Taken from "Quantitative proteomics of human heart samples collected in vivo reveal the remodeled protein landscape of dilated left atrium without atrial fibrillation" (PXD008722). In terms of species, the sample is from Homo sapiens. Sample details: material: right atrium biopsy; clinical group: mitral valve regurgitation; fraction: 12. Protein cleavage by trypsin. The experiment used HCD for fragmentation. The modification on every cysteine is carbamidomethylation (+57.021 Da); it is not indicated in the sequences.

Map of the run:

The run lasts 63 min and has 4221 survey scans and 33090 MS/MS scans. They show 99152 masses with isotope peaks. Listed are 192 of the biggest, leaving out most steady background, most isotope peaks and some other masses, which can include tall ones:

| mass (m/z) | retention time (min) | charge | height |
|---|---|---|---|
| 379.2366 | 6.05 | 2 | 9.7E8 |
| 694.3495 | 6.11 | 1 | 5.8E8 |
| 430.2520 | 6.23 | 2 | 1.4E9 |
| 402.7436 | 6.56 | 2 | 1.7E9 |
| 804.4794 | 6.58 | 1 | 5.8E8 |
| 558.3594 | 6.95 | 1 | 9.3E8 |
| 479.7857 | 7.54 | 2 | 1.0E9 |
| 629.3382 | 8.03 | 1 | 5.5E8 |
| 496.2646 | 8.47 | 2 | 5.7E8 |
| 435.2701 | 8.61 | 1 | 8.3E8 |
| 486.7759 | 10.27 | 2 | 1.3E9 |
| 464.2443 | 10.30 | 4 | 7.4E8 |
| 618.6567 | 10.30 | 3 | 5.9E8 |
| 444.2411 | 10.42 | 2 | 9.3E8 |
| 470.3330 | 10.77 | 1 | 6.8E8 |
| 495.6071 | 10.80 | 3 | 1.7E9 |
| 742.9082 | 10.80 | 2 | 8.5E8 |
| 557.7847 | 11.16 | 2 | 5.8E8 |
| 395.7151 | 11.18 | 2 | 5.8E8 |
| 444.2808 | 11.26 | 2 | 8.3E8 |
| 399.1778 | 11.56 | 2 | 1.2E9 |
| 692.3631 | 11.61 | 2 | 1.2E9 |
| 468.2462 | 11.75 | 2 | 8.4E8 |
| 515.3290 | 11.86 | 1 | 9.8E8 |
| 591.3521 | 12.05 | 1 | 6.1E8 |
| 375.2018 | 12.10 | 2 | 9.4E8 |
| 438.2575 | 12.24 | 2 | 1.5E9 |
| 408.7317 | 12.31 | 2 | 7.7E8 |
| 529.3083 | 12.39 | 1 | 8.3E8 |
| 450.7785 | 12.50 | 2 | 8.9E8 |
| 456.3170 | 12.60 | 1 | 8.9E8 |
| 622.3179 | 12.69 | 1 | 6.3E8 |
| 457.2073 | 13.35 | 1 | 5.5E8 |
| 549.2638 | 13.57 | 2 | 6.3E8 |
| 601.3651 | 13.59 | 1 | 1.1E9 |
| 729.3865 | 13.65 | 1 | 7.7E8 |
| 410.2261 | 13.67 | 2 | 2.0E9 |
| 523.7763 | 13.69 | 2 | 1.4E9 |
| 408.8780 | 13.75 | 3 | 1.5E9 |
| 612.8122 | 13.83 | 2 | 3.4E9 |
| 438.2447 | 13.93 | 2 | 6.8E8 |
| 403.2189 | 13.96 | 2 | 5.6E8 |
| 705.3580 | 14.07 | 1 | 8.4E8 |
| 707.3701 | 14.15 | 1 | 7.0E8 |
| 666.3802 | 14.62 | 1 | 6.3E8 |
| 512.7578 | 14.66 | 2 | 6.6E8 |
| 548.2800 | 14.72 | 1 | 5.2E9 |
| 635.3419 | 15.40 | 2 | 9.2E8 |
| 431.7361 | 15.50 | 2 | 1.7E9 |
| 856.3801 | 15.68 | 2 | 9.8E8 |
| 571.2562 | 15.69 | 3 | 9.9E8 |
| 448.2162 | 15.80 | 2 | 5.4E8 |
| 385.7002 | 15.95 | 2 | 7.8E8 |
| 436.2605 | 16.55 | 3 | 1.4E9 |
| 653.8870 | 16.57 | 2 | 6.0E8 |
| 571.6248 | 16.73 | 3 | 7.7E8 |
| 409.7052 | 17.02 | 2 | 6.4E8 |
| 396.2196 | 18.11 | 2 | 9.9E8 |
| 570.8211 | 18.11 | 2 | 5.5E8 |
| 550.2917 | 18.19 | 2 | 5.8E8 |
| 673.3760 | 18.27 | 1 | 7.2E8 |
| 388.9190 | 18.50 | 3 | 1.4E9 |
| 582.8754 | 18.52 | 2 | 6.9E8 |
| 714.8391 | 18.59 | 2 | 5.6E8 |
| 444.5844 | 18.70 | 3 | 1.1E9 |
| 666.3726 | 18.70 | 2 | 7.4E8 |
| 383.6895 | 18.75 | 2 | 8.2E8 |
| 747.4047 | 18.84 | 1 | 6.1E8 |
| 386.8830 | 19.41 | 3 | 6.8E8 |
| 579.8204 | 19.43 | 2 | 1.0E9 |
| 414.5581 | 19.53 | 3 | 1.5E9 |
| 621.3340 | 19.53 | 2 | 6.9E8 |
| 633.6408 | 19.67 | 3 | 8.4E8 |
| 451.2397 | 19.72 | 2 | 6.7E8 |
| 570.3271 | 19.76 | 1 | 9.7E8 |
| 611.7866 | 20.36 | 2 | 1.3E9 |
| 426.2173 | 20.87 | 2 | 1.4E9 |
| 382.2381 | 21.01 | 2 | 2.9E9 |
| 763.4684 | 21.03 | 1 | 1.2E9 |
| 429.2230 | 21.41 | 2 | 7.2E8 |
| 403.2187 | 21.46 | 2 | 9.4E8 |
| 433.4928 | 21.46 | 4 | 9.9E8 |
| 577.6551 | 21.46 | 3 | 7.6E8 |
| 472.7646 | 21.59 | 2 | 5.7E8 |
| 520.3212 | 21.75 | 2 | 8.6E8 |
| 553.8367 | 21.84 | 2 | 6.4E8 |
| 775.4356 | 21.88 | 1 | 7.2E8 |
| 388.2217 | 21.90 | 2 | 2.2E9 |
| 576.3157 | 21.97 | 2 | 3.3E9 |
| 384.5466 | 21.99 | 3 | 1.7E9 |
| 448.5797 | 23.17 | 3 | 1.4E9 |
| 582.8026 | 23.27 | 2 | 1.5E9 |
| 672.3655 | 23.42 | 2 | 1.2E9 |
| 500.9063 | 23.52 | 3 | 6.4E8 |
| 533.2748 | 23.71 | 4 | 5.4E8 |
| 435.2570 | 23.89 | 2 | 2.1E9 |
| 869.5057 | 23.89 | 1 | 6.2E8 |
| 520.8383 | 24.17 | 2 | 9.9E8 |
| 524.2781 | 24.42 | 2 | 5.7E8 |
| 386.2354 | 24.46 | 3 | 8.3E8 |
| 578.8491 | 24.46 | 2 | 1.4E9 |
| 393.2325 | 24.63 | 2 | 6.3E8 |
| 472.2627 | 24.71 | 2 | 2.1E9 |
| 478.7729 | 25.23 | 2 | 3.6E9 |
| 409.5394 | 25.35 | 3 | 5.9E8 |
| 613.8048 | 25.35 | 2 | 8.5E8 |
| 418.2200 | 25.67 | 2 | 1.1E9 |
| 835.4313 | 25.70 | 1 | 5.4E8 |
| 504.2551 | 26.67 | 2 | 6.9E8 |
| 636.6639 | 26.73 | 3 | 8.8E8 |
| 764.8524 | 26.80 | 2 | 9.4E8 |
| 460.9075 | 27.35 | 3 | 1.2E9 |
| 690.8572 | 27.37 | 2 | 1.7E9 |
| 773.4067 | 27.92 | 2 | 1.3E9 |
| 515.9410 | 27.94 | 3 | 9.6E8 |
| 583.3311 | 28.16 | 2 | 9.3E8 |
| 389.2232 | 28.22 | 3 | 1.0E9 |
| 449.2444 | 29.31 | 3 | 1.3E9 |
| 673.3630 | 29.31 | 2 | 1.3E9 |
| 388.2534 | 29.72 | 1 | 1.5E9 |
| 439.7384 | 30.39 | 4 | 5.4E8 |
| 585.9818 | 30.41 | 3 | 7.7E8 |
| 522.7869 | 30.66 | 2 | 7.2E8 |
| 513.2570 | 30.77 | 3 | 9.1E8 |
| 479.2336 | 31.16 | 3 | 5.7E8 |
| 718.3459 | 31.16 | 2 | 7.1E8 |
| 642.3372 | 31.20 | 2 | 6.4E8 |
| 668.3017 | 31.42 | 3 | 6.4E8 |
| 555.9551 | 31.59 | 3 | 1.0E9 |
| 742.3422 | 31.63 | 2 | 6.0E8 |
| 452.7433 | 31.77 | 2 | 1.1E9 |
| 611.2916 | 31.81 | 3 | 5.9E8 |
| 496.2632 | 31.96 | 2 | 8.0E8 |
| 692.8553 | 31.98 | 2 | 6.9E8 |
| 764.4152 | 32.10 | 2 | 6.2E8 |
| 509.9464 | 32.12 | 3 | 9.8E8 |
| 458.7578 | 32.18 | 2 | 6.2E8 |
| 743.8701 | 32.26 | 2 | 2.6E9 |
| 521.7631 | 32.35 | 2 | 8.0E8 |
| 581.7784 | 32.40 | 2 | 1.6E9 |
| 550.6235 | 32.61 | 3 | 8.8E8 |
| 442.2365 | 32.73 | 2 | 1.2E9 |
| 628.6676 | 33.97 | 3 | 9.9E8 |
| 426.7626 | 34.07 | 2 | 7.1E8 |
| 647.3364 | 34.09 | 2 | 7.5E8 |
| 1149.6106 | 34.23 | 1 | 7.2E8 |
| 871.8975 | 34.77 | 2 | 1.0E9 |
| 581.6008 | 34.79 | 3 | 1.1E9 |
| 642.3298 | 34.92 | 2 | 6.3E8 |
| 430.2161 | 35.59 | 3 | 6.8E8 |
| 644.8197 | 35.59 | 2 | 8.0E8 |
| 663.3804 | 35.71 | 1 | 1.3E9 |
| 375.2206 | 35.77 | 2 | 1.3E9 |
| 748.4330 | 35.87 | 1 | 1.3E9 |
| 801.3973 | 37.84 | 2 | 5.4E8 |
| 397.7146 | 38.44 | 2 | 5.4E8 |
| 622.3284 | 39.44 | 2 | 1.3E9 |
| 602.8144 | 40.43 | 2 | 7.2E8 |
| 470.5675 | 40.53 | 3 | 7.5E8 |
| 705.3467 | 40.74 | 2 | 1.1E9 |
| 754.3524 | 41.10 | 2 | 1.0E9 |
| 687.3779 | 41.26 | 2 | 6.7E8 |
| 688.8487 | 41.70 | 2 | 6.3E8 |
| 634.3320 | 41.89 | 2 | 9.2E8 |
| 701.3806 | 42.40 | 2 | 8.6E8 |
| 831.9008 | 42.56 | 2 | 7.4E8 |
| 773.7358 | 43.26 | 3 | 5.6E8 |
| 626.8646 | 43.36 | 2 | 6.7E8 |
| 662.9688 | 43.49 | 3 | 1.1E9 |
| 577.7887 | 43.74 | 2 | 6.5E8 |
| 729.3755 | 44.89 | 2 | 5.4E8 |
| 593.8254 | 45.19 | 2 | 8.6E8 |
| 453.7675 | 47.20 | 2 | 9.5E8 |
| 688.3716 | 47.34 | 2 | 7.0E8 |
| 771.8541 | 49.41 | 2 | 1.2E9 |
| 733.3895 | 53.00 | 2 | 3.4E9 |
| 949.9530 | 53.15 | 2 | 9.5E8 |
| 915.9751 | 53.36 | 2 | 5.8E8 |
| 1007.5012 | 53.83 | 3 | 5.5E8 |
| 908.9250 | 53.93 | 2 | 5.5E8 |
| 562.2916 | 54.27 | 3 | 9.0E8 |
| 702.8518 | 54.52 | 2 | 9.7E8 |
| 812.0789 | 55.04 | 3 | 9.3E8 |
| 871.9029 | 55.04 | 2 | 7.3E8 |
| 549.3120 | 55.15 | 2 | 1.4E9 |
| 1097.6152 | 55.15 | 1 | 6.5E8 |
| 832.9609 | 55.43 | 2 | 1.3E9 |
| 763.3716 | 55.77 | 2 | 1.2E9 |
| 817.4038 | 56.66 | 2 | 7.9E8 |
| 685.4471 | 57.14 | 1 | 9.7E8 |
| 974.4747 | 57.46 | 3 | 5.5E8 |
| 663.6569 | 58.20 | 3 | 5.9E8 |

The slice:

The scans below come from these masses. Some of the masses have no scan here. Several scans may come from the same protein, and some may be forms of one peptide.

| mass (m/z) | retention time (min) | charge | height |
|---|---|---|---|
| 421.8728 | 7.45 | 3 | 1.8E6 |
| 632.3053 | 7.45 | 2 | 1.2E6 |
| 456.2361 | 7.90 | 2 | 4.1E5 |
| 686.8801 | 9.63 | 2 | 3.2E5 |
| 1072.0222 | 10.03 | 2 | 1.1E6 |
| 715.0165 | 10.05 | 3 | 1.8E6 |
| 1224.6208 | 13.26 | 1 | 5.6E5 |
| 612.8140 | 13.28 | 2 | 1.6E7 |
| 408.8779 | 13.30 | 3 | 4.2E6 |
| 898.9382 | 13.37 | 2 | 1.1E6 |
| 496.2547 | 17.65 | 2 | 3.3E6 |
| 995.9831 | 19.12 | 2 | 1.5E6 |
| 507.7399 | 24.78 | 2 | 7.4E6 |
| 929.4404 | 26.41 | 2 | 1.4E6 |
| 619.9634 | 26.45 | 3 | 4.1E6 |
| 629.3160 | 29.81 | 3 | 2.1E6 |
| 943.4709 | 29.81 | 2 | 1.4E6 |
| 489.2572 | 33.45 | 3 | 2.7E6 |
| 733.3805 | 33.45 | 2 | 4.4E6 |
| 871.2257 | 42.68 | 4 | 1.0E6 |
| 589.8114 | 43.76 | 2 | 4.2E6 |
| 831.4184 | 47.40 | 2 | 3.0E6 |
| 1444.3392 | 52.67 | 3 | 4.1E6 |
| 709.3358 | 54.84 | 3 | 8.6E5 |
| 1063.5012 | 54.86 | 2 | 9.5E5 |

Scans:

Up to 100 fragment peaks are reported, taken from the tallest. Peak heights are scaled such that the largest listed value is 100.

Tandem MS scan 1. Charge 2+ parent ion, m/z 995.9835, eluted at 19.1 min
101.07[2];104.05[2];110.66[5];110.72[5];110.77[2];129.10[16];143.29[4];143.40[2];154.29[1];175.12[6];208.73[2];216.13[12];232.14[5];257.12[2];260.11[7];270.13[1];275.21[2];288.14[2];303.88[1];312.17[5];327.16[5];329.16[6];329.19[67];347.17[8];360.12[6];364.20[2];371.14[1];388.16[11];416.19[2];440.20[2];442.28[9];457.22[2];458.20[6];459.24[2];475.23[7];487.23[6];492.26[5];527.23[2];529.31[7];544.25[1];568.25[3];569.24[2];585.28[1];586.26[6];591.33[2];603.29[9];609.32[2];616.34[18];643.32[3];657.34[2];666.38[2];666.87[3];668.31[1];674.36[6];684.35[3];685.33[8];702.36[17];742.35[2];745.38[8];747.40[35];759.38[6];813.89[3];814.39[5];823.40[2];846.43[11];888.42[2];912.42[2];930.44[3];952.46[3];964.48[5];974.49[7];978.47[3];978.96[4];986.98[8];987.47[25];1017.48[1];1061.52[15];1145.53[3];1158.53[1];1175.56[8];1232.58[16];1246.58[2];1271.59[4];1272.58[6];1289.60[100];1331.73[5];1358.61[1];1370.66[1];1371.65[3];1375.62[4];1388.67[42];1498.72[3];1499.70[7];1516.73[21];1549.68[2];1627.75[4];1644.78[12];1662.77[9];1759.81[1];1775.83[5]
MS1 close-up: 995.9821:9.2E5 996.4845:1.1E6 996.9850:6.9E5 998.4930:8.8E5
Ions assigned:
- 1289.60: y13
- 329.19: y3
- 1388.67: y14
- 987.47: p-17^2
- 1516.73: y15
- 616.34: y6
- 702.36: b6
- 1232.58: y12
- 1061.52: y10
- 1644.78: y16
- 216.13: b2
- 388.16: internal MQQ
- 846.43: y8
- 603.29: b5
- 442.28: y4
- 1662.77: b16
- 745.38: y7
- 685.33: b6-17
- 1175.56: y11
- 986.98: p-18^2
- 347.17: b3
- 1499.70: y15-17
- 974.49: y9
- 529.31: y5
- 260.11: internal MQ
- 475.23: b4
- 1272.58: y13-17
- 586.26: b5-17
- 674.36: a6
- 329.16: b3-18
- 458.20: b4-17
- 759.38: b7
- 487.23: internal MQQV
- 175.12: y1
- 814.39: y16-18^2 M+1
- 1775.83: y17
- 312.17: y3-17
- 232.14: y2
- 1375.62: b13
- 1627.75: y16-17
- 1271.59: y13-18
- 813.89: y16-18^2
- 930.44: b9
- 684.35: b6-18
- 1145.53: b11
- 952.46: y18^2
- 1371.65: y14-17
- 1498.72: y15-18
- 104.05: immonium M
- 888.42: y17^2
- 457.22: b4-18
- 1549.68: b15
- 1246.58: b12
- 101.07: immonium Q
- 257.12: internal QQ
- 742.35: b7-17
- 1158.53: y11-17
- 1759.81: b17
- 585.28: b5-18
- 1017.48: b10
- 1370.66: y14-18
Assignment: SKMQQVGGNSQTESSLPGR
P(correct): 0.99
Other contenders: none found

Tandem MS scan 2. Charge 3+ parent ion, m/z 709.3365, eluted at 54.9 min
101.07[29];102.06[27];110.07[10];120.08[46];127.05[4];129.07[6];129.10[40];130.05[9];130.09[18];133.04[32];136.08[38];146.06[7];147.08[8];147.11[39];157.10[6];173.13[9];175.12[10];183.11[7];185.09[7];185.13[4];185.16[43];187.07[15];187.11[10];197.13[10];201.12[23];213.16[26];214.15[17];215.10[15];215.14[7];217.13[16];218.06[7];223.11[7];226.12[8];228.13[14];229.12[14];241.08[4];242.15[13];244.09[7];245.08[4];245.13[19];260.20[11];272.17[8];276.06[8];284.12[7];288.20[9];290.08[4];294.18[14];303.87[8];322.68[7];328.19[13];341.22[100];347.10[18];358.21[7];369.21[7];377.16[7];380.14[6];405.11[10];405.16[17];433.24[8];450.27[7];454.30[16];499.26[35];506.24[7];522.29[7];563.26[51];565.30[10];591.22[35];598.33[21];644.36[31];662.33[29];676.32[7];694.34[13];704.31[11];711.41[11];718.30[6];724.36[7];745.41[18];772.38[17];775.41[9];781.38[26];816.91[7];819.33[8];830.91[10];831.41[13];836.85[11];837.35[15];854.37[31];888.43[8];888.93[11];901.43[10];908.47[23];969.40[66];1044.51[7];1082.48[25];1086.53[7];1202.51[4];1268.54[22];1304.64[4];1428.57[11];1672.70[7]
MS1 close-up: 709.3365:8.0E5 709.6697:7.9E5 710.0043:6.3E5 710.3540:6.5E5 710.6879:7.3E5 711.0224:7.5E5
Ions assigned:
- 341.22: b3
- 969.40: y7
- 120.08: immonium F
- 185.16: a2
- 129.10: y1-18
- 147.11: y1
- 591.22: internal PFCGE
- 133.04: immonium C(cam)
- 854.37: y6
- 101.07: immonium Q
- 102.06: immonium E
- 213.16: b2
- 1082.48: y8
- 1268.54: y10
- 130.09: y1-17
- 347.10: internal CGE
- 405.16: internal PFC
- 454.30: b4
- 837.35: y6-17
- 694.34: y5
- 1428.57: y11
- 704.31: internal PFCGEI
- 260.20: y2
- 836.85: y13^2
- 405.11: internal DCE
- 565.30: y4
- 433.24: y3-17
- 1044.51: b9
- 450.27: y3
- 358.21: internal IPF
- 1672.70: y13
Assignment: IVQIPFCGEIDCEDW(kyn)IK
P(correct): 0.90
Other contenders: none found

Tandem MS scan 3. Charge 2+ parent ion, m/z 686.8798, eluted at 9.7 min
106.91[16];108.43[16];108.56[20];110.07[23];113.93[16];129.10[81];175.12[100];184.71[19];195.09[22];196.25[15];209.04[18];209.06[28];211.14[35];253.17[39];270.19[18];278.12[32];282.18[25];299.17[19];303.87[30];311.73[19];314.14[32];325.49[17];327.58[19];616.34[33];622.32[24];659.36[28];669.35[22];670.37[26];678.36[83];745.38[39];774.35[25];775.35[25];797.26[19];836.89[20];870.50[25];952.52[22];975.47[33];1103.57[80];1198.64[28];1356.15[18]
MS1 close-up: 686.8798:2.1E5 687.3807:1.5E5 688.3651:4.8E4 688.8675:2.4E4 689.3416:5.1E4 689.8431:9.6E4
Ions assigned:
- 175.12: y1
- 678.36: p-17^2
- 1103.57: y9
- 253.17: b2-17
- 745.38: y6
- 975.47: y8
- 616.34: y5
- 1198.64: b10
- 870.50: b7
- 270.19: b2
Assignment: LRKTEEIAQER
P(correct): 0.99
Other contenders: none found

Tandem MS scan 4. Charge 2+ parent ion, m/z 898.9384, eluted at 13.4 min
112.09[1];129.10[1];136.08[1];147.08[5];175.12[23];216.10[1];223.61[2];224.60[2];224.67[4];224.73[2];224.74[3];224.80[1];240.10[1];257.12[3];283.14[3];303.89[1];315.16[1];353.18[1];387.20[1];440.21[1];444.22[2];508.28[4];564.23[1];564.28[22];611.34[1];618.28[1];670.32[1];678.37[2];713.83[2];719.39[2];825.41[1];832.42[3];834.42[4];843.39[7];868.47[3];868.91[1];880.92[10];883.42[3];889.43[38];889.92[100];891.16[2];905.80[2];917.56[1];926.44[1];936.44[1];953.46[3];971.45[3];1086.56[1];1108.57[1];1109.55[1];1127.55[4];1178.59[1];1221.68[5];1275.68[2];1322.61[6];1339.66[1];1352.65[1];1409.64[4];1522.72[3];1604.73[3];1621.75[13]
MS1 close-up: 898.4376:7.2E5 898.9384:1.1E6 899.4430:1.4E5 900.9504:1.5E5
Ions assigned:
- 889.92: p-17^2
- 889.43: p-18^2
- 175.12: y1
- 564.28: y10^2
- 1621.75: b15
- 843.39: y8
- 1322.61: y12-17
- 1409.64: y13-17
- 1127.55: y10
- 257.12: b2
- 971.45: y9
- 1604.73: b15-17
- 1522.72: y14-17
- 953.46: b8
- 713.83: y13^2
- 444.22: y4
- 618.28: y6
- 216.10: internal QS
- 240.10: b2-17
- 112.09: immonium R-17
- 1352.65: b12
- 440.21: b4-17
- 1109.55: y10-18
- 353.18: b3-17
- 936.44: b8-17
- 825.41: b7
- 387.20: y3
- 670.32: y12^2
- 1178.59: b10
Assignment: QQLSPDRQPQSSGPDR at M+1
P(correct): 0.99
Other contenders: none found

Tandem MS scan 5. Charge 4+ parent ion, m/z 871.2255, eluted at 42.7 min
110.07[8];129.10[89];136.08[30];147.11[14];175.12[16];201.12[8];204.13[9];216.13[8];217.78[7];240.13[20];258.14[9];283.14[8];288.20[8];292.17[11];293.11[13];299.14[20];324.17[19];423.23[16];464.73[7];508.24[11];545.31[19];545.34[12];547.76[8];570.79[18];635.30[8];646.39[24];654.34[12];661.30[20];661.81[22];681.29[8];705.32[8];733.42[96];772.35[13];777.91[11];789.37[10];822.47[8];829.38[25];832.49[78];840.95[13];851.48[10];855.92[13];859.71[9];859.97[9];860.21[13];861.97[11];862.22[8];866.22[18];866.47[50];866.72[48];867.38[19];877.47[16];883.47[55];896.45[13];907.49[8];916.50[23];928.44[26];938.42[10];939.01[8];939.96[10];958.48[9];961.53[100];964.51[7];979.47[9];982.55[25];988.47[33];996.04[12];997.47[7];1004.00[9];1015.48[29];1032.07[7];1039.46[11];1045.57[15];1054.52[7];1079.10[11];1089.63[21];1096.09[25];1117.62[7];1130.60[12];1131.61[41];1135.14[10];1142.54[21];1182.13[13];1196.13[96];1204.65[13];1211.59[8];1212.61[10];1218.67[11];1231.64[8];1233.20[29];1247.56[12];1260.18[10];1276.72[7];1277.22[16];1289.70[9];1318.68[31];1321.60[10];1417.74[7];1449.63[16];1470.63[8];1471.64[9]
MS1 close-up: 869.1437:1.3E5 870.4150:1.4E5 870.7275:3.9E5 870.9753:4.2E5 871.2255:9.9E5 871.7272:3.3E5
Ions assigned:
- 961.53: y9
- 733.42: y7
- 1196.13: b24^2
- 832.49: y8
- 883.47: b26^3
- 866.47: p-17^4
- 866.72: p-17^4 M+1
- 1131.61: b23^2
- 1233.20: y23^2
- 1015.48: b11
- 928.44: b10
- 829.38: b9
- 1096.09: b22^2
- 646.39: y6
- 916.50: b27^3
- 1089.63: y10
- 240.13: internal EK-18
- 324.17: b3-17
- 545.31: y10^2
- 866.22: p-18^4
- 1277.22: y24^2 M+1
- 175.12: y1
- 1045.57: b21^2
- 772.35: b8
- 840.95: b17^2
- 996.04: b20^2
- 545.34: y5
- 508.24: b11^2
- 1218.67: y11
- 1212.61: b13 M+1
- 1135.14: y21^2
- 1260.18: b25^2
- 851.48: y24^3
- 1289.70: y12
- 258.14: internal EK
- 822.47: y23^3
- 547.76: b12-18^2
- 288.20: y2
- 1211.59: b13
- 939.01: b19^2
- 201.12: internal TV
- 997.47: b11-18
- 1276.72: y24^2
- 464.73: b10^2
- 1417.74: b28^2
Assignment: RSPGTSGEGVSPVITVRPVNVTAEKEVSTGTVLR at M+2
P(correct): 0.99
Other contenders: none found

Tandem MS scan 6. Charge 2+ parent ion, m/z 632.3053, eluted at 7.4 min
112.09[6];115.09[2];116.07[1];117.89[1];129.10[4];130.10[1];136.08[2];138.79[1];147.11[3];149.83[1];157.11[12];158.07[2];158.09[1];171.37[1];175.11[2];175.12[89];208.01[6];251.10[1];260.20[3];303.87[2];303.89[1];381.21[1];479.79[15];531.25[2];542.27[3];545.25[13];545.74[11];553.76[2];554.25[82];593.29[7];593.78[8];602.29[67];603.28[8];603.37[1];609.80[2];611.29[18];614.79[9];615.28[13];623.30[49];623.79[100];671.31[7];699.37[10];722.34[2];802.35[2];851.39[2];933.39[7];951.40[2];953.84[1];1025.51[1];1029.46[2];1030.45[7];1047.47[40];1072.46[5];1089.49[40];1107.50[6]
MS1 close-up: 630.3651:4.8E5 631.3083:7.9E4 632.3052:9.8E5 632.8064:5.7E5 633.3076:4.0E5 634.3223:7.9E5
Ions assigned:
- 623.79: p-17^2
- 175.12: y1
- 554.25: y8^2
- 623.30: p-18^2
- 1089.49: b8
- 545.25: b8^2
- 157.11: y1-18
- 545.74: y8-17^2
- 933.39: b7
- 671.31: b5
- 1107.50: y8
- 112.09: immonium R-17
- 1072.46: b8-17
- 542.27: b4
- 722.34: y5
- 851.39: y6
- 802.35: b6
- 158.09: y1-17
Assignment: RQQEEMMRR
P(correct): 0.99
Other contenders: none found

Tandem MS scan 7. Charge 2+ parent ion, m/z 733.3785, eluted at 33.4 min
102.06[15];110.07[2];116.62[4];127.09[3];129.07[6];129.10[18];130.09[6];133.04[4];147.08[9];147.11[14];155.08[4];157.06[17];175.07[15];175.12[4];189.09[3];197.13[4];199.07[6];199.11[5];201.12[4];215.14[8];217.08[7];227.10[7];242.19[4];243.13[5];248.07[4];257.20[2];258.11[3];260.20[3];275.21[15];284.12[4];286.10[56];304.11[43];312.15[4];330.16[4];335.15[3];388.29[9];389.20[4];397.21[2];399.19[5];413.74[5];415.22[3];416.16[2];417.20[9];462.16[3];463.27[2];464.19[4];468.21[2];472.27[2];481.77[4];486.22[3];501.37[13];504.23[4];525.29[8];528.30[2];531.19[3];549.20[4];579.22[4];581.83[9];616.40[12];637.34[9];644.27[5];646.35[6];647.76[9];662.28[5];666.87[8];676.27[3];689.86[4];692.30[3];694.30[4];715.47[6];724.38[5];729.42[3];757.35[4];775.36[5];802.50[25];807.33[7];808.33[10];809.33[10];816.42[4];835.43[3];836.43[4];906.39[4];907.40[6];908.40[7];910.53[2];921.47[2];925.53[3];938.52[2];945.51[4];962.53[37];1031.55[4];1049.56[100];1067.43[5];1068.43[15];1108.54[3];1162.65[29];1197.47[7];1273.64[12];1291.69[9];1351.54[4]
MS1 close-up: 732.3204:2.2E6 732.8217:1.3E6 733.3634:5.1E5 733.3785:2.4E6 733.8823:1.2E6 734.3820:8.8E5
Ions assigned:
- 1049.56: y9
- 286.10: b3-18
- 304.11: b3
- 962.53: y8
- 1162.65: y10
- 802.50: y7
- 129.10: y1-18
- 157.06: b2-18
- 102.06: immonium E
- 275.21: y2
- 175.07: b2
- 147.11: y1
- 501.37: y4
- 616.40: y5
- 388.29: y3
- 147.08: a2
- 417.20: b4
- 637.34: y11-18^2
- 581.83: y10^2
- 1291.69: y11
- 215.14: internal EL-28
- 525.29: y9^2
- 217.08: internal SE
- 715.47: y6
- 646.35: y11^2
- 199.07: internal SE-18
- 130.09: y1-17
- 399.19: b4-18
- 724.38: p-18^2
- 243.13: internal EL
- 481.77: y8^2
- 242.19: internal LK
- 689.86: y12^2
- 133.04: immonium C(cam)
- 504.23: b5
- 248.07: internal SC
- 945.51: y8-17
- 201.12: internal LS
- 312.15: internal SEL-18
- 1031.55: y9-18
- 389.20: a4
- 330.16: internal SEL
- 486.22: b5-18
- 462.16: internal CSVD
- 189.09: internal SE-28
- 415.22: internal SVDL
- 257.20: y2-18
Assignment: SSELSCSVDLLKK
P(correct): 0.99
Other contenders: none found
Probable second peptide in the scan: IGPECVDIDECR, charge 2, m/z 731.82; its peaks: y1 175.12, y2 335.15, b4 397.21, y3 464.19, y4 579.22, y5 692.30, y6 807.33, y7 906.39

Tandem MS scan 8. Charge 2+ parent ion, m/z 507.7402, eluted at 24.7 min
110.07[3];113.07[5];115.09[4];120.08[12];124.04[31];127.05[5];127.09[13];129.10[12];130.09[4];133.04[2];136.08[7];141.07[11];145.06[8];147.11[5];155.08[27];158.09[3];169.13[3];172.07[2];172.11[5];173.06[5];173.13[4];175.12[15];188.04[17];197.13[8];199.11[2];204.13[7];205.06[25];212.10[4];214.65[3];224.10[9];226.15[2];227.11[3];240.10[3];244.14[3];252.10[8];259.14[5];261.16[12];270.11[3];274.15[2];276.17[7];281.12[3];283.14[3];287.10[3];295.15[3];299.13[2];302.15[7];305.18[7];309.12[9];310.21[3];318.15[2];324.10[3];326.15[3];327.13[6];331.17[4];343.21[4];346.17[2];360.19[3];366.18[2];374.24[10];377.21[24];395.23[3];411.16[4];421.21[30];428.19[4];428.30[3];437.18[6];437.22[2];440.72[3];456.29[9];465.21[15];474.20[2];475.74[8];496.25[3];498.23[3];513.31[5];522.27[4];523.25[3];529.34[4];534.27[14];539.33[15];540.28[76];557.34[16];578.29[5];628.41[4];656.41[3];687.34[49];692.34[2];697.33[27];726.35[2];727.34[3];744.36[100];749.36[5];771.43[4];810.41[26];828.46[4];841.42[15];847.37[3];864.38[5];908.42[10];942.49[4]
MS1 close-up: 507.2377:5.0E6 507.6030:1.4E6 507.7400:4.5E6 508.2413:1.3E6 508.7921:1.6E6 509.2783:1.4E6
Ions assigned:
- 697.33: y6
- 810.41: y7
- 205.06: b2
- 534.27: y5
- 129.10: y1-18
- 261.16: y3
- 141.07: b2-64
- 374.24: y4
- 475.74: p-64^2
- 204.13: y2
- 136.08: immonium Y
- 147.11: y1
- 130.09: y1-17
- 318.15: b3
- 133.04: immonium C(cam)
Assignment: GM(ox)IYCLGGK
P(correct): 0.99
Other contenders: none found
Probable second peptide in the scan: SRVITVDGNICTGK, charge 3, m/z 507.27; its peaks: b2 244.14, y3 305.18, b3 343.21, b4 456.29, y4 465.21, b5 557.34, y5 578.29, b6 656.41, y6 692.34, y7 749.36, b7 771.43, b8 828.46, y8 864.38, b9 942.49

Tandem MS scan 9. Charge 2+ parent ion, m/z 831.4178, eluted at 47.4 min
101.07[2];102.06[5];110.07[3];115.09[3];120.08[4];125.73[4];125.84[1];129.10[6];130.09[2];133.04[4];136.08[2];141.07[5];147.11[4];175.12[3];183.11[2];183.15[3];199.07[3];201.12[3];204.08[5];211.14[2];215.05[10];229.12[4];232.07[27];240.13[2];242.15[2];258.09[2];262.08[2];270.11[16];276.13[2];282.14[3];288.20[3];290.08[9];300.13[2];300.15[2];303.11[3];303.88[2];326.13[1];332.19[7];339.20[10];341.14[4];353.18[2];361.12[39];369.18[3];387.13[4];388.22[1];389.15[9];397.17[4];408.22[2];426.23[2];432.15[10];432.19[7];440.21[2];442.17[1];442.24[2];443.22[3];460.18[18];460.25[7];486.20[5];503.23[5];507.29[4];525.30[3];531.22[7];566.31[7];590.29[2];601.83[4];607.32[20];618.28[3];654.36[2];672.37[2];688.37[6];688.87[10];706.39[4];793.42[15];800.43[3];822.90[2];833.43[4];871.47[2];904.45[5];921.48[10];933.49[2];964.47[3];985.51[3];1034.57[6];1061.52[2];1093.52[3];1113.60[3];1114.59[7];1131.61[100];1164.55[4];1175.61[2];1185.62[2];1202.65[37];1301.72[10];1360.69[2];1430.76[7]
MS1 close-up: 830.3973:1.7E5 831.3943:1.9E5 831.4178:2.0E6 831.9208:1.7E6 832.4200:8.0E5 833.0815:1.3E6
Ions assigned:
- 1131.61: y10
- 361.12: b3
- 1202.65: y11
- 232.07: b2
- 607.32: y5
- 460.18: b4
- 793.42: y7
- 339.20: internal PLQ
- 1301.72: y12
- 921.48: y8
- 389.15: internal CEV
- 290.08: internal CE
- 332.19: y3
- 460.25: y4
- 566.31: y10^2
- 1430.76: y13
- 531.22: b5
- 1114.59: y10-17
- 432.19: a4
- 129.10: y1-18
- 1034.57: y9
- 503.23: a5
- 204.08: a2
- 904.45: y8-17
- 102.06: immonium E
- 706.39: y6
- 133.04: immonium C(cam)
- 120.08: immonium F
- 147.11: y1
- 601.83: y11^2
- 229.12: internal EV
- 443.22: y4-17
- 525.30: internal PLQSV
- 201.12: internal EV-28
- 183.15: internal PL-28
- 1113.60: y10-18
- 282.14: internal EVA-18
- 300.15: internal EVA
- 276.13: internal FQ
- 426.23: internal PLQS
- 211.14: internal PL
- 672.37: internal PLQSVF
- 1185.62: y11-17
- 101.07: immonium Q
- 590.29: y5-17
- 242.15: internal LQ
- 442.24: y4-18
- 822.90: p-17^2
- 130.09: y1-17
- 262.08: internal CE-28
- 442.17: b4-18
Assignment: ACEVAPLQSVFQGQK
P(correct): 0.99
Other contenders: none found

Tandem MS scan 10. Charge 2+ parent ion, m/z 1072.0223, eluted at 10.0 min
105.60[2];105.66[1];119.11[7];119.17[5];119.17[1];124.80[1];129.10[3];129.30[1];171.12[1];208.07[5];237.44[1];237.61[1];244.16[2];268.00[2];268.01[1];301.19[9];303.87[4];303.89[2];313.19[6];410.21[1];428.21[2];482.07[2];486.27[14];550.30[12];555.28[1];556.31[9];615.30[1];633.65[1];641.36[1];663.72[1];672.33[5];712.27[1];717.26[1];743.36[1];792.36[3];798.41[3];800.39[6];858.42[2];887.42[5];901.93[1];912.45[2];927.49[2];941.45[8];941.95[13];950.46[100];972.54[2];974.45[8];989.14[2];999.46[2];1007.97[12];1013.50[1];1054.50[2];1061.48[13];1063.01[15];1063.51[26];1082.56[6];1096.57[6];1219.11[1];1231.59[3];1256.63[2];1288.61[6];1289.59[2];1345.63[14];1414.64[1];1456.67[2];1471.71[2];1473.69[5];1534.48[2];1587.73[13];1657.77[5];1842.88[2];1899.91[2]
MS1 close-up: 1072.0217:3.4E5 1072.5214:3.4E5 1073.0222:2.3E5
Ions assigned:
- 1063.51: p-17^2
- 1063.01: p-18^2
- 486.27: y5
- 1345.63: y16
- 1587.73: y18
- 1061.48: y12
- 1007.97: y22^2
- 301.19: y3
- 556.31: b5
- 974.45: y11
- 800.39: y9
- 313.19: a3
- 1288.61: y15
- 1082.56: b11
- 672.33: y7
- 887.42: y10
- 1473.69: y17
- 1657.77: b18
- 129.10: y1-18
- 798.41: b7
- 1231.59: y14
- 858.42: y19^2
- 1456.67: y17-17
- 428.21: b4
- 1471.71: b16
- 244.16: y2
- 1256.63: b13
- 999.46: y22-17^2
- 912.45: b9
- 615.30: y6
- 410.21: b4-18
- 901.93: y20^2
- 743.36: y8
Assignment: KDPSKNQGGGLSSSGAGEGQGPK
P(correct): 0.99
Other contenders: none found

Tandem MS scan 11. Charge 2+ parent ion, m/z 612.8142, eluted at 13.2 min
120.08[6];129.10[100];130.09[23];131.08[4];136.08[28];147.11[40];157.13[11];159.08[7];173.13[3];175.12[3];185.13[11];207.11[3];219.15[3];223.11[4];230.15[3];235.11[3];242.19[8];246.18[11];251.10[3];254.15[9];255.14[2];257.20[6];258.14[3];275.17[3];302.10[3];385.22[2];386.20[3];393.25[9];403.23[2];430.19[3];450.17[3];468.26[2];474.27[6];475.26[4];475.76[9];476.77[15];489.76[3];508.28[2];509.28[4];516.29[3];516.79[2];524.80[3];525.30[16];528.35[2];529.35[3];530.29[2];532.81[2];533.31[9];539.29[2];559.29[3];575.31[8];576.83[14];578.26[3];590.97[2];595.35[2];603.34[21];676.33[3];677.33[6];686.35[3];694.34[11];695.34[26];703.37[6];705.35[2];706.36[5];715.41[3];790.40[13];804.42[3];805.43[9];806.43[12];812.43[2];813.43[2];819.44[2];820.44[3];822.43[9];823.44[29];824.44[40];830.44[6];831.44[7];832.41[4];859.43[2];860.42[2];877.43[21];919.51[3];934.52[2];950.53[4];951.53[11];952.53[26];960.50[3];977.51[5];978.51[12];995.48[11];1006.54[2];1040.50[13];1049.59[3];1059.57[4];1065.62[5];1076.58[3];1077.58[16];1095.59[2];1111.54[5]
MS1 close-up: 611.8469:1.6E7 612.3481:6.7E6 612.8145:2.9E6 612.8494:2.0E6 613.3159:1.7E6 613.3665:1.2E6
Ions assigned:
- 129.10: y1-18
- 147.11: y1
- 136.08: immonium Y
- 130.09: y1-17
- 877.43: y8
- 790.40: y7
- 1040.50: y9
- 157.13: a2
- 185.13: b2
- 575.31: y5
- 703.37: y6
- 474.27: y4
- 1111.54: y10
- 258.14: y2-17
- 686.35: y6-17
- 275.17: y2
- 386.20: y3-17
- 403.23: y3
- 860.42: y8-17
- 385.22: y3-18
- 859.43: y8-18
Assignment: LAYSSQTAQQK
P(correct): 0.99
Other contenders: none found
Probable second peptide in the scan: ASIKKGEDFVK, charge 2, m/z 611.35; its peaks: b2 159.08, y2 246.18, y3 393.25, y4 508.28, b5 528.35, y6 694.34, y7 822.43, y8 950.53

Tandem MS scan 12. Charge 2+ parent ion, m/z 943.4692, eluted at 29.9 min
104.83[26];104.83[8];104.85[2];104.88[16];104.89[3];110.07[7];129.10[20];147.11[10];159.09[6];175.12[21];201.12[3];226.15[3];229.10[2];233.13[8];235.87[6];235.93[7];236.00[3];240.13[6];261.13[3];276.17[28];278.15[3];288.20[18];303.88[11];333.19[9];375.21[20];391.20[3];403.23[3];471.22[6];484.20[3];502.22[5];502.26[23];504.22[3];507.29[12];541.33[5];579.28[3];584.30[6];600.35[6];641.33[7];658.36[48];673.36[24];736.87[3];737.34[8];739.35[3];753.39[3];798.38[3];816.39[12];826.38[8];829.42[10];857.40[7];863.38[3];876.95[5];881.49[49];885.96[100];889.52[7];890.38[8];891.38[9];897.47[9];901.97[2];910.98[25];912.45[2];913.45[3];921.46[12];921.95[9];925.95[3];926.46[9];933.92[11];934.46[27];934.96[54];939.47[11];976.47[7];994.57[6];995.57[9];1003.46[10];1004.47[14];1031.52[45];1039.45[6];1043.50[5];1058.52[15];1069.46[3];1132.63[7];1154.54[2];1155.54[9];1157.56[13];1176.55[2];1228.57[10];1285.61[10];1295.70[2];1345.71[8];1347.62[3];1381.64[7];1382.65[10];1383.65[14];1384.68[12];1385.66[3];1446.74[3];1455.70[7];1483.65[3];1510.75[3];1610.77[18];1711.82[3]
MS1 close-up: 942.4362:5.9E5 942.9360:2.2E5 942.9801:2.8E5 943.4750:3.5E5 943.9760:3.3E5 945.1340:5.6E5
Ions assigned:
- 885.96: y16^2
- 934.96: p-17^2
- 658.36: y5
- 276.17: y2
- 934.46: p-18^2
- 502.26: y4
- 175.12: y1
- 1610.77: b15
- 1157.56: y10-17
- 1384.68: b13
- 1285.61: y11-17
- 829.42: y15^2
- 1228.57: b12
- 857.40: y7-17
- 1455.70: y13-17
- 641.33: y5-17
- 471.22: b5
- 584.30: b6
- 1043.50: y9-17
- 876.95: y16-18^2
- 736.87: y13^2
- 579.28: y10-17^2
- 201.12: a2
- 1711.82: b16
Assignment: DLGQGIQNSVTDRPETR
P(correct): 0.99
Other contenders: none found

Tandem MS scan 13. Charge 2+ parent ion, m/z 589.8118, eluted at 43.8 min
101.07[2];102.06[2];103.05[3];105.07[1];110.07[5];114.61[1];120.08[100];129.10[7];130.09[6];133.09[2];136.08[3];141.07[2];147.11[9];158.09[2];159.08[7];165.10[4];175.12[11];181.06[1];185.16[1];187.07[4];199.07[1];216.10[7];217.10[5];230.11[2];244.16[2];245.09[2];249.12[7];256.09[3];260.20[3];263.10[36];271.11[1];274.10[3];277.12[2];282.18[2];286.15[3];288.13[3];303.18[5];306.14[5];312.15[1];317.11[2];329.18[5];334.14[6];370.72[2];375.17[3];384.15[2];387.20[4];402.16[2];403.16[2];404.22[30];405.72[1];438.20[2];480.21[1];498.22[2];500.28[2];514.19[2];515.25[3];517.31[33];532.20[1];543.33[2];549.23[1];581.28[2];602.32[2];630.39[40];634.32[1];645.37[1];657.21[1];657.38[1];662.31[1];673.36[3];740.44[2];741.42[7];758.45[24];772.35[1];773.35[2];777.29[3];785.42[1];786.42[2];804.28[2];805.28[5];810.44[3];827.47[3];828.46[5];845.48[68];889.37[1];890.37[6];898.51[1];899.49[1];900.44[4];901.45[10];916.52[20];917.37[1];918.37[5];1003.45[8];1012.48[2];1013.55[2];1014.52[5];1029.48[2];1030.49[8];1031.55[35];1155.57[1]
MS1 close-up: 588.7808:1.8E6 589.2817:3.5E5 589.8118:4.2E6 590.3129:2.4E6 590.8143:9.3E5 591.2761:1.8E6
Ions assigned:
- 120.08: immonium F
- 845.48: y7
- 630.39: y5
- 263.10: b2
- 1031.55: y9
- 517.31: y4
- 404.22: y3
- 758.45: y6
- 916.52: y8
- 175.12: y1
- 159.08: internal AS
- 216.10: internal SQ
- 741.42: y6-17
- 334.14: b3
- 828.46: y7-17
- 306.14: a3
- 303.18: y2
- 1014.52: y9-17
- 329.18: internal SQL
- 387.20: y3-17
- 187.07: internal N(deam)A
- 274.10: internal N(deam)AS
- 827.47: y7-18
- 256.09: internal N(deam)AS-18
- 286.15: y2-17
- 317.11: b3-17
- 403.16: b4-18
- 141.07: internal AS-18
- 500.28: y4-17
- 740.44: y6-18
- 402.16: internal N(deam)ASQ
- 245.09: b2-18
- 158.09: y1-17
- 101.07: immonium Q
- 230.11: internal TQ
- 370.72: y6-18^2
- 899.49: y8-17
- 662.31: b6
- 532.20: b5-17
- 634.32: a6
- 549.23: b5
- 898.51: y8-18
Assignment: FN(deam)ASQLITQR
P(correct): 0.99
Other contenders: none found

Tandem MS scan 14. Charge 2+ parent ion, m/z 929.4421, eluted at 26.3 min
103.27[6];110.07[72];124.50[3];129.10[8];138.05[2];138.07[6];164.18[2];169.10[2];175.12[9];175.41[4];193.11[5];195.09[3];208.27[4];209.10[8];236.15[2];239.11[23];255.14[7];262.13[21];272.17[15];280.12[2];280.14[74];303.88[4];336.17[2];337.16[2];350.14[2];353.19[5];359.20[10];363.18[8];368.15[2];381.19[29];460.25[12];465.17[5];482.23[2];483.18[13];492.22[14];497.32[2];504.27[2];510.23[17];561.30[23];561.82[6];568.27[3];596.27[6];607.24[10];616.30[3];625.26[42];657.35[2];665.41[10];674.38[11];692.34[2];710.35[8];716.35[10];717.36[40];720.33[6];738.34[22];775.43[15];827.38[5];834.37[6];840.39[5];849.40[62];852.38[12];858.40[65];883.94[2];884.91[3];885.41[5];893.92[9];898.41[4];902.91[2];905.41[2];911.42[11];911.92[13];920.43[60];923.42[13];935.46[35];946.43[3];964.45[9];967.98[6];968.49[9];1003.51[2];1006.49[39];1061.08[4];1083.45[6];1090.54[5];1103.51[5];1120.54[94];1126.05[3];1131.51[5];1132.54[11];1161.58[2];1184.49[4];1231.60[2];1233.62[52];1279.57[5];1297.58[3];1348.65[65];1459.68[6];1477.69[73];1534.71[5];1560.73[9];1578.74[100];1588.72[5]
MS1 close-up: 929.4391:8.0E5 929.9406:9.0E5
Ions assigned:
- 1578.74: y14
- 1120.54: y10
- 280.14: b3
- 1477.69: y13
- 110.07: immonium H
- 858.40: y15^2
- 1348.65: y12
- 849.40: y15-18^2
- 920.43: p-18^2
- 1233.62: y11
- 625.26: b6
- 1006.49: y9
- 935.46: y8
- 381.19: b4
- 239.11: internal HT
- 561.30: y5
- 738.34: b7
- 262.13: b3-18
- 510.23: b5
- 272.17: y2
- 775.43: y7
- 492.22: b5-18
- 923.42: b9
- 483.18: internal HTED
- 852.38: b8
- 460.25: y4
- 674.38: y6
- 359.20: y3
- 607.24: b6-18
- 175.12: y1
- 1560.73: y14-18
- 893.92: y16^2
- 209.10: internal AH
- 363.18: b4-18
- 255.14: y2-17
- 1459.68: y13-18
- 834.37: b8-18
- 720.33: b7-18
- 1083.45: b10
- 1279.57: b12-18
- 1103.51: y10-17
- 885.41: y16-17^2
- 353.19: a4
- 1184.49: b11
- 884.91: y16-18^2
- 1297.58: b12
- 657.35: y6-17
- 368.15: internal HTE
- 350.14: internal HTE-18
- 905.41: b9-18
- 482.23: a5
Assignment: AAHTEDINACTLTTSPR
P(correct): 0.99
Other contenders: none found

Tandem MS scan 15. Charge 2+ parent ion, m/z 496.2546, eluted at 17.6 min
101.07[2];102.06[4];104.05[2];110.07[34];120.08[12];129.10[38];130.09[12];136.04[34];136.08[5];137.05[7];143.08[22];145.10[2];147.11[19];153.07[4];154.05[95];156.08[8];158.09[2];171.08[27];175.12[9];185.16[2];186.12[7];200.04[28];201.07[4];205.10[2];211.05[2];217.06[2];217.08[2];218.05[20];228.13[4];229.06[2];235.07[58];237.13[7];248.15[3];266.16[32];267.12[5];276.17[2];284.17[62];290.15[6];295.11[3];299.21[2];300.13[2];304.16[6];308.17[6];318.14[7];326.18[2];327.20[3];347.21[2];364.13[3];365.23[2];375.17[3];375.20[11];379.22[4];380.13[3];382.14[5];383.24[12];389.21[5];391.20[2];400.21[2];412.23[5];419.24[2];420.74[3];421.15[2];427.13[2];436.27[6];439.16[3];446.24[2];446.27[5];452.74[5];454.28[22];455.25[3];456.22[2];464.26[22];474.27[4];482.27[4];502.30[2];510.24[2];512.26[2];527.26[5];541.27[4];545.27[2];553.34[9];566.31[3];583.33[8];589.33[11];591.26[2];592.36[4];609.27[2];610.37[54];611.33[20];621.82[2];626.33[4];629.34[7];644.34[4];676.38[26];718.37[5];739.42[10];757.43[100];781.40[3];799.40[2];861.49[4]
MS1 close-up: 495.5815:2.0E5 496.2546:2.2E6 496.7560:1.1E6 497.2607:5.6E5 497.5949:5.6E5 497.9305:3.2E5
Ions assigned:
- 757.43: y7
- 284.17: y2
- 235.07: b2
- 610.37: y6
- 129.10: y1-18
- 110.07: immonium H
- 266.16: y2-18
- 171.08: b2-64
- 464.26: p-64^2
- 454.28: y4
- 147.11: y1
- 120.08: immonium F
- 383.24: y3
- 130.09: y1-17
- 375.20: internal FGVA
- 553.34: y5
- 318.14: b3-64
- 308.17: internal AVH
- 436.27: y4-18
- 304.16: internal FGV
- 452.74: y8^2
- 382.14: b3
- 379.22: y7^2
- 644.34: b7-64
- 228.13: internal GVA
- 420.74: y8-64^2
- 327.20: internal GVAV
- 364.13: b3-18
- 439.16: b4
- 375.17: b4-64
- 781.40: b8-64
- 545.27: b6-64
- 421.15: b4-18
- 591.26: b6-18
- 609.27: b6
- 365.23: y3-18
- 104.05: immonium M
- 217.06: b2-18
Assignment: SM(ox)FGVAVHK
P(correct): 0.99
Other contenders: none found

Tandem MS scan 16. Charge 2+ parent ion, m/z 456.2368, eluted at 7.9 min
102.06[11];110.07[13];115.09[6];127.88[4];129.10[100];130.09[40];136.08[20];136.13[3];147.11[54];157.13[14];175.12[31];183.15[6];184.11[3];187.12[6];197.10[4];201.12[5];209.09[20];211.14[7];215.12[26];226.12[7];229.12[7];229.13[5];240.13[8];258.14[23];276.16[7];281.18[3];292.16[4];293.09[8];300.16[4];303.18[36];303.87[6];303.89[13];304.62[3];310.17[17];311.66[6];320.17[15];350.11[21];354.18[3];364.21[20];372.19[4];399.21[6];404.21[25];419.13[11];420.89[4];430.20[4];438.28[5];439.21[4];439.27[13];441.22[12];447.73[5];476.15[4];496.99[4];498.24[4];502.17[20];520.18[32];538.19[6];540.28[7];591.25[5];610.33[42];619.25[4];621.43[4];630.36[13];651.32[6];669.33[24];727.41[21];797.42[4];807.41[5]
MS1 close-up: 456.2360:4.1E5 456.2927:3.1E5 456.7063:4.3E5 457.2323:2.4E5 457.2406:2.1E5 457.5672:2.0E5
Ions assigned:
- 129.10: y1-18
- 147.11: y1
- 130.09: y1-17
- 669.33: y5
- 136.08: immonium Y
- 310.17: y2
- 441.22: y3
- 102.06: immonium E
- 226.12: b2-17
- 540.28: y4
- 399.21: y6^2
- 651.32: y5-18
- 447.73: p-17^2
- 372.19: b3
- 797.42: y6
- 292.16: y2-18
- 354.18: b3-18
Assignment: NKEVMYK
P(correct): 0.99
Other contenders: none found

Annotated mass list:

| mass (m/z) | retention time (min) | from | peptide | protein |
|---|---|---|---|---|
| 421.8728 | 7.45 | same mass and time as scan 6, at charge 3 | RQQEEMMRR | NONO |
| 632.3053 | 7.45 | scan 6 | RQQEEMMRR | NONO |
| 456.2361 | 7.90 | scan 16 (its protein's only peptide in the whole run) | NKEVMYK | TBK1 (rests on one peptide) |
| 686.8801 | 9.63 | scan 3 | LRKTEEIAQER | KIF13A (or a close relative) |
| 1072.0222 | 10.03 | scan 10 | KDPSKNQGGGLSSSGAGEGQGPK | EPRS1 |
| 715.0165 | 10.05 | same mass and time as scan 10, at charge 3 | KDPSKNQGGGLSSSGAGEGQGPK | EPRS1 |
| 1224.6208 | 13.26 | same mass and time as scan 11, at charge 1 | LAYSSQTAQQK | KIF13A |
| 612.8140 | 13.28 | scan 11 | LAYSSQTAQQK | KIF13A |
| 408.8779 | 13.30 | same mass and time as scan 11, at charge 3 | LAYSSQTAQQK | KIF13A |
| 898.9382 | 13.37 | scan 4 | QQLSPDRQPQSSGPDR at M+1 | KIF13A |
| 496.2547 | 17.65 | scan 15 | SM(ox)FGVAVHK | KLHL41 |
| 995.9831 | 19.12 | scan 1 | SKMQQVGGNSQTESSLPGR | MAPK8IP3 |
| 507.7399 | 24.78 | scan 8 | GM(ox)IYCLGGK | KLHL41 |
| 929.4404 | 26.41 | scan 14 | AAHTEDINACTLTTSPR | RAF1 |
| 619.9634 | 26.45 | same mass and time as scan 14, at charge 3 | AAHTEDINACTLTTSPR | RAF1 |
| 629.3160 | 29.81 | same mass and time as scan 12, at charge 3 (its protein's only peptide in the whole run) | DLGQGIQNSVTDRPETR | RSC1A1 (rests on one peptide) |
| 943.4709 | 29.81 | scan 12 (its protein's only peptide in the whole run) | DLGQGIQNSVTDRPETR | RSC1A1 (rests on one peptide) |
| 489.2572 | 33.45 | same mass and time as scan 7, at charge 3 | SSELSCSVDLLKK | FILIP1 |
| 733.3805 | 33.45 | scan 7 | SSELSCSVDLLKK | FILIP1 |
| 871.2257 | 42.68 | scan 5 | RSPGTSGEGVSPVITVRPVNVTAEKEVSTGTVLR at M+2 | FILIP1 |
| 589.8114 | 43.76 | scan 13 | FN(deam)ASQLITQR | PHB2 |
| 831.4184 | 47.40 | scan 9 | ACEVAPLQSVFQGQK | TRIM63 |
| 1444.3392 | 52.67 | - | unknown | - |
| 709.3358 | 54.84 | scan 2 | IVQIPFCGEIDCEDW(kyn)IK | EPRS1 |
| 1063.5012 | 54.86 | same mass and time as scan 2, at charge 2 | IVQIPFCGEIDCEDW(kyn)IK | EPRS1 |

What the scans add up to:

- Scans 2 and 10: 2 peptides of Bifunctional glutamate/proline--tRNA ligase (EPRS1, P07814). These scans cover residues 987-1009 and 1442-1458 of its 1512 residues.
- Scans 3, 4 and 11: 3 peptides of Kinesin-like protein KIF13A (KIF13A, Q9H1H9). These scans cover residues 414-424 and 633-659 of its 1805 residues. 1 of the peptides could also come from a close relative.
- Scans 5 and 7: 2 peptides of Filamin-A-interacting protein 1 (FILIP1, Q7Z7B0). These scans cover residues 586-598 and 1077-1110 of its 1213 residues.
- Scans 8 and 15: 2 peptides of Kelch-like protein 41 (KLHL41, O60662). These scans cover residues 447-455 and 486-494 of its 606 residues.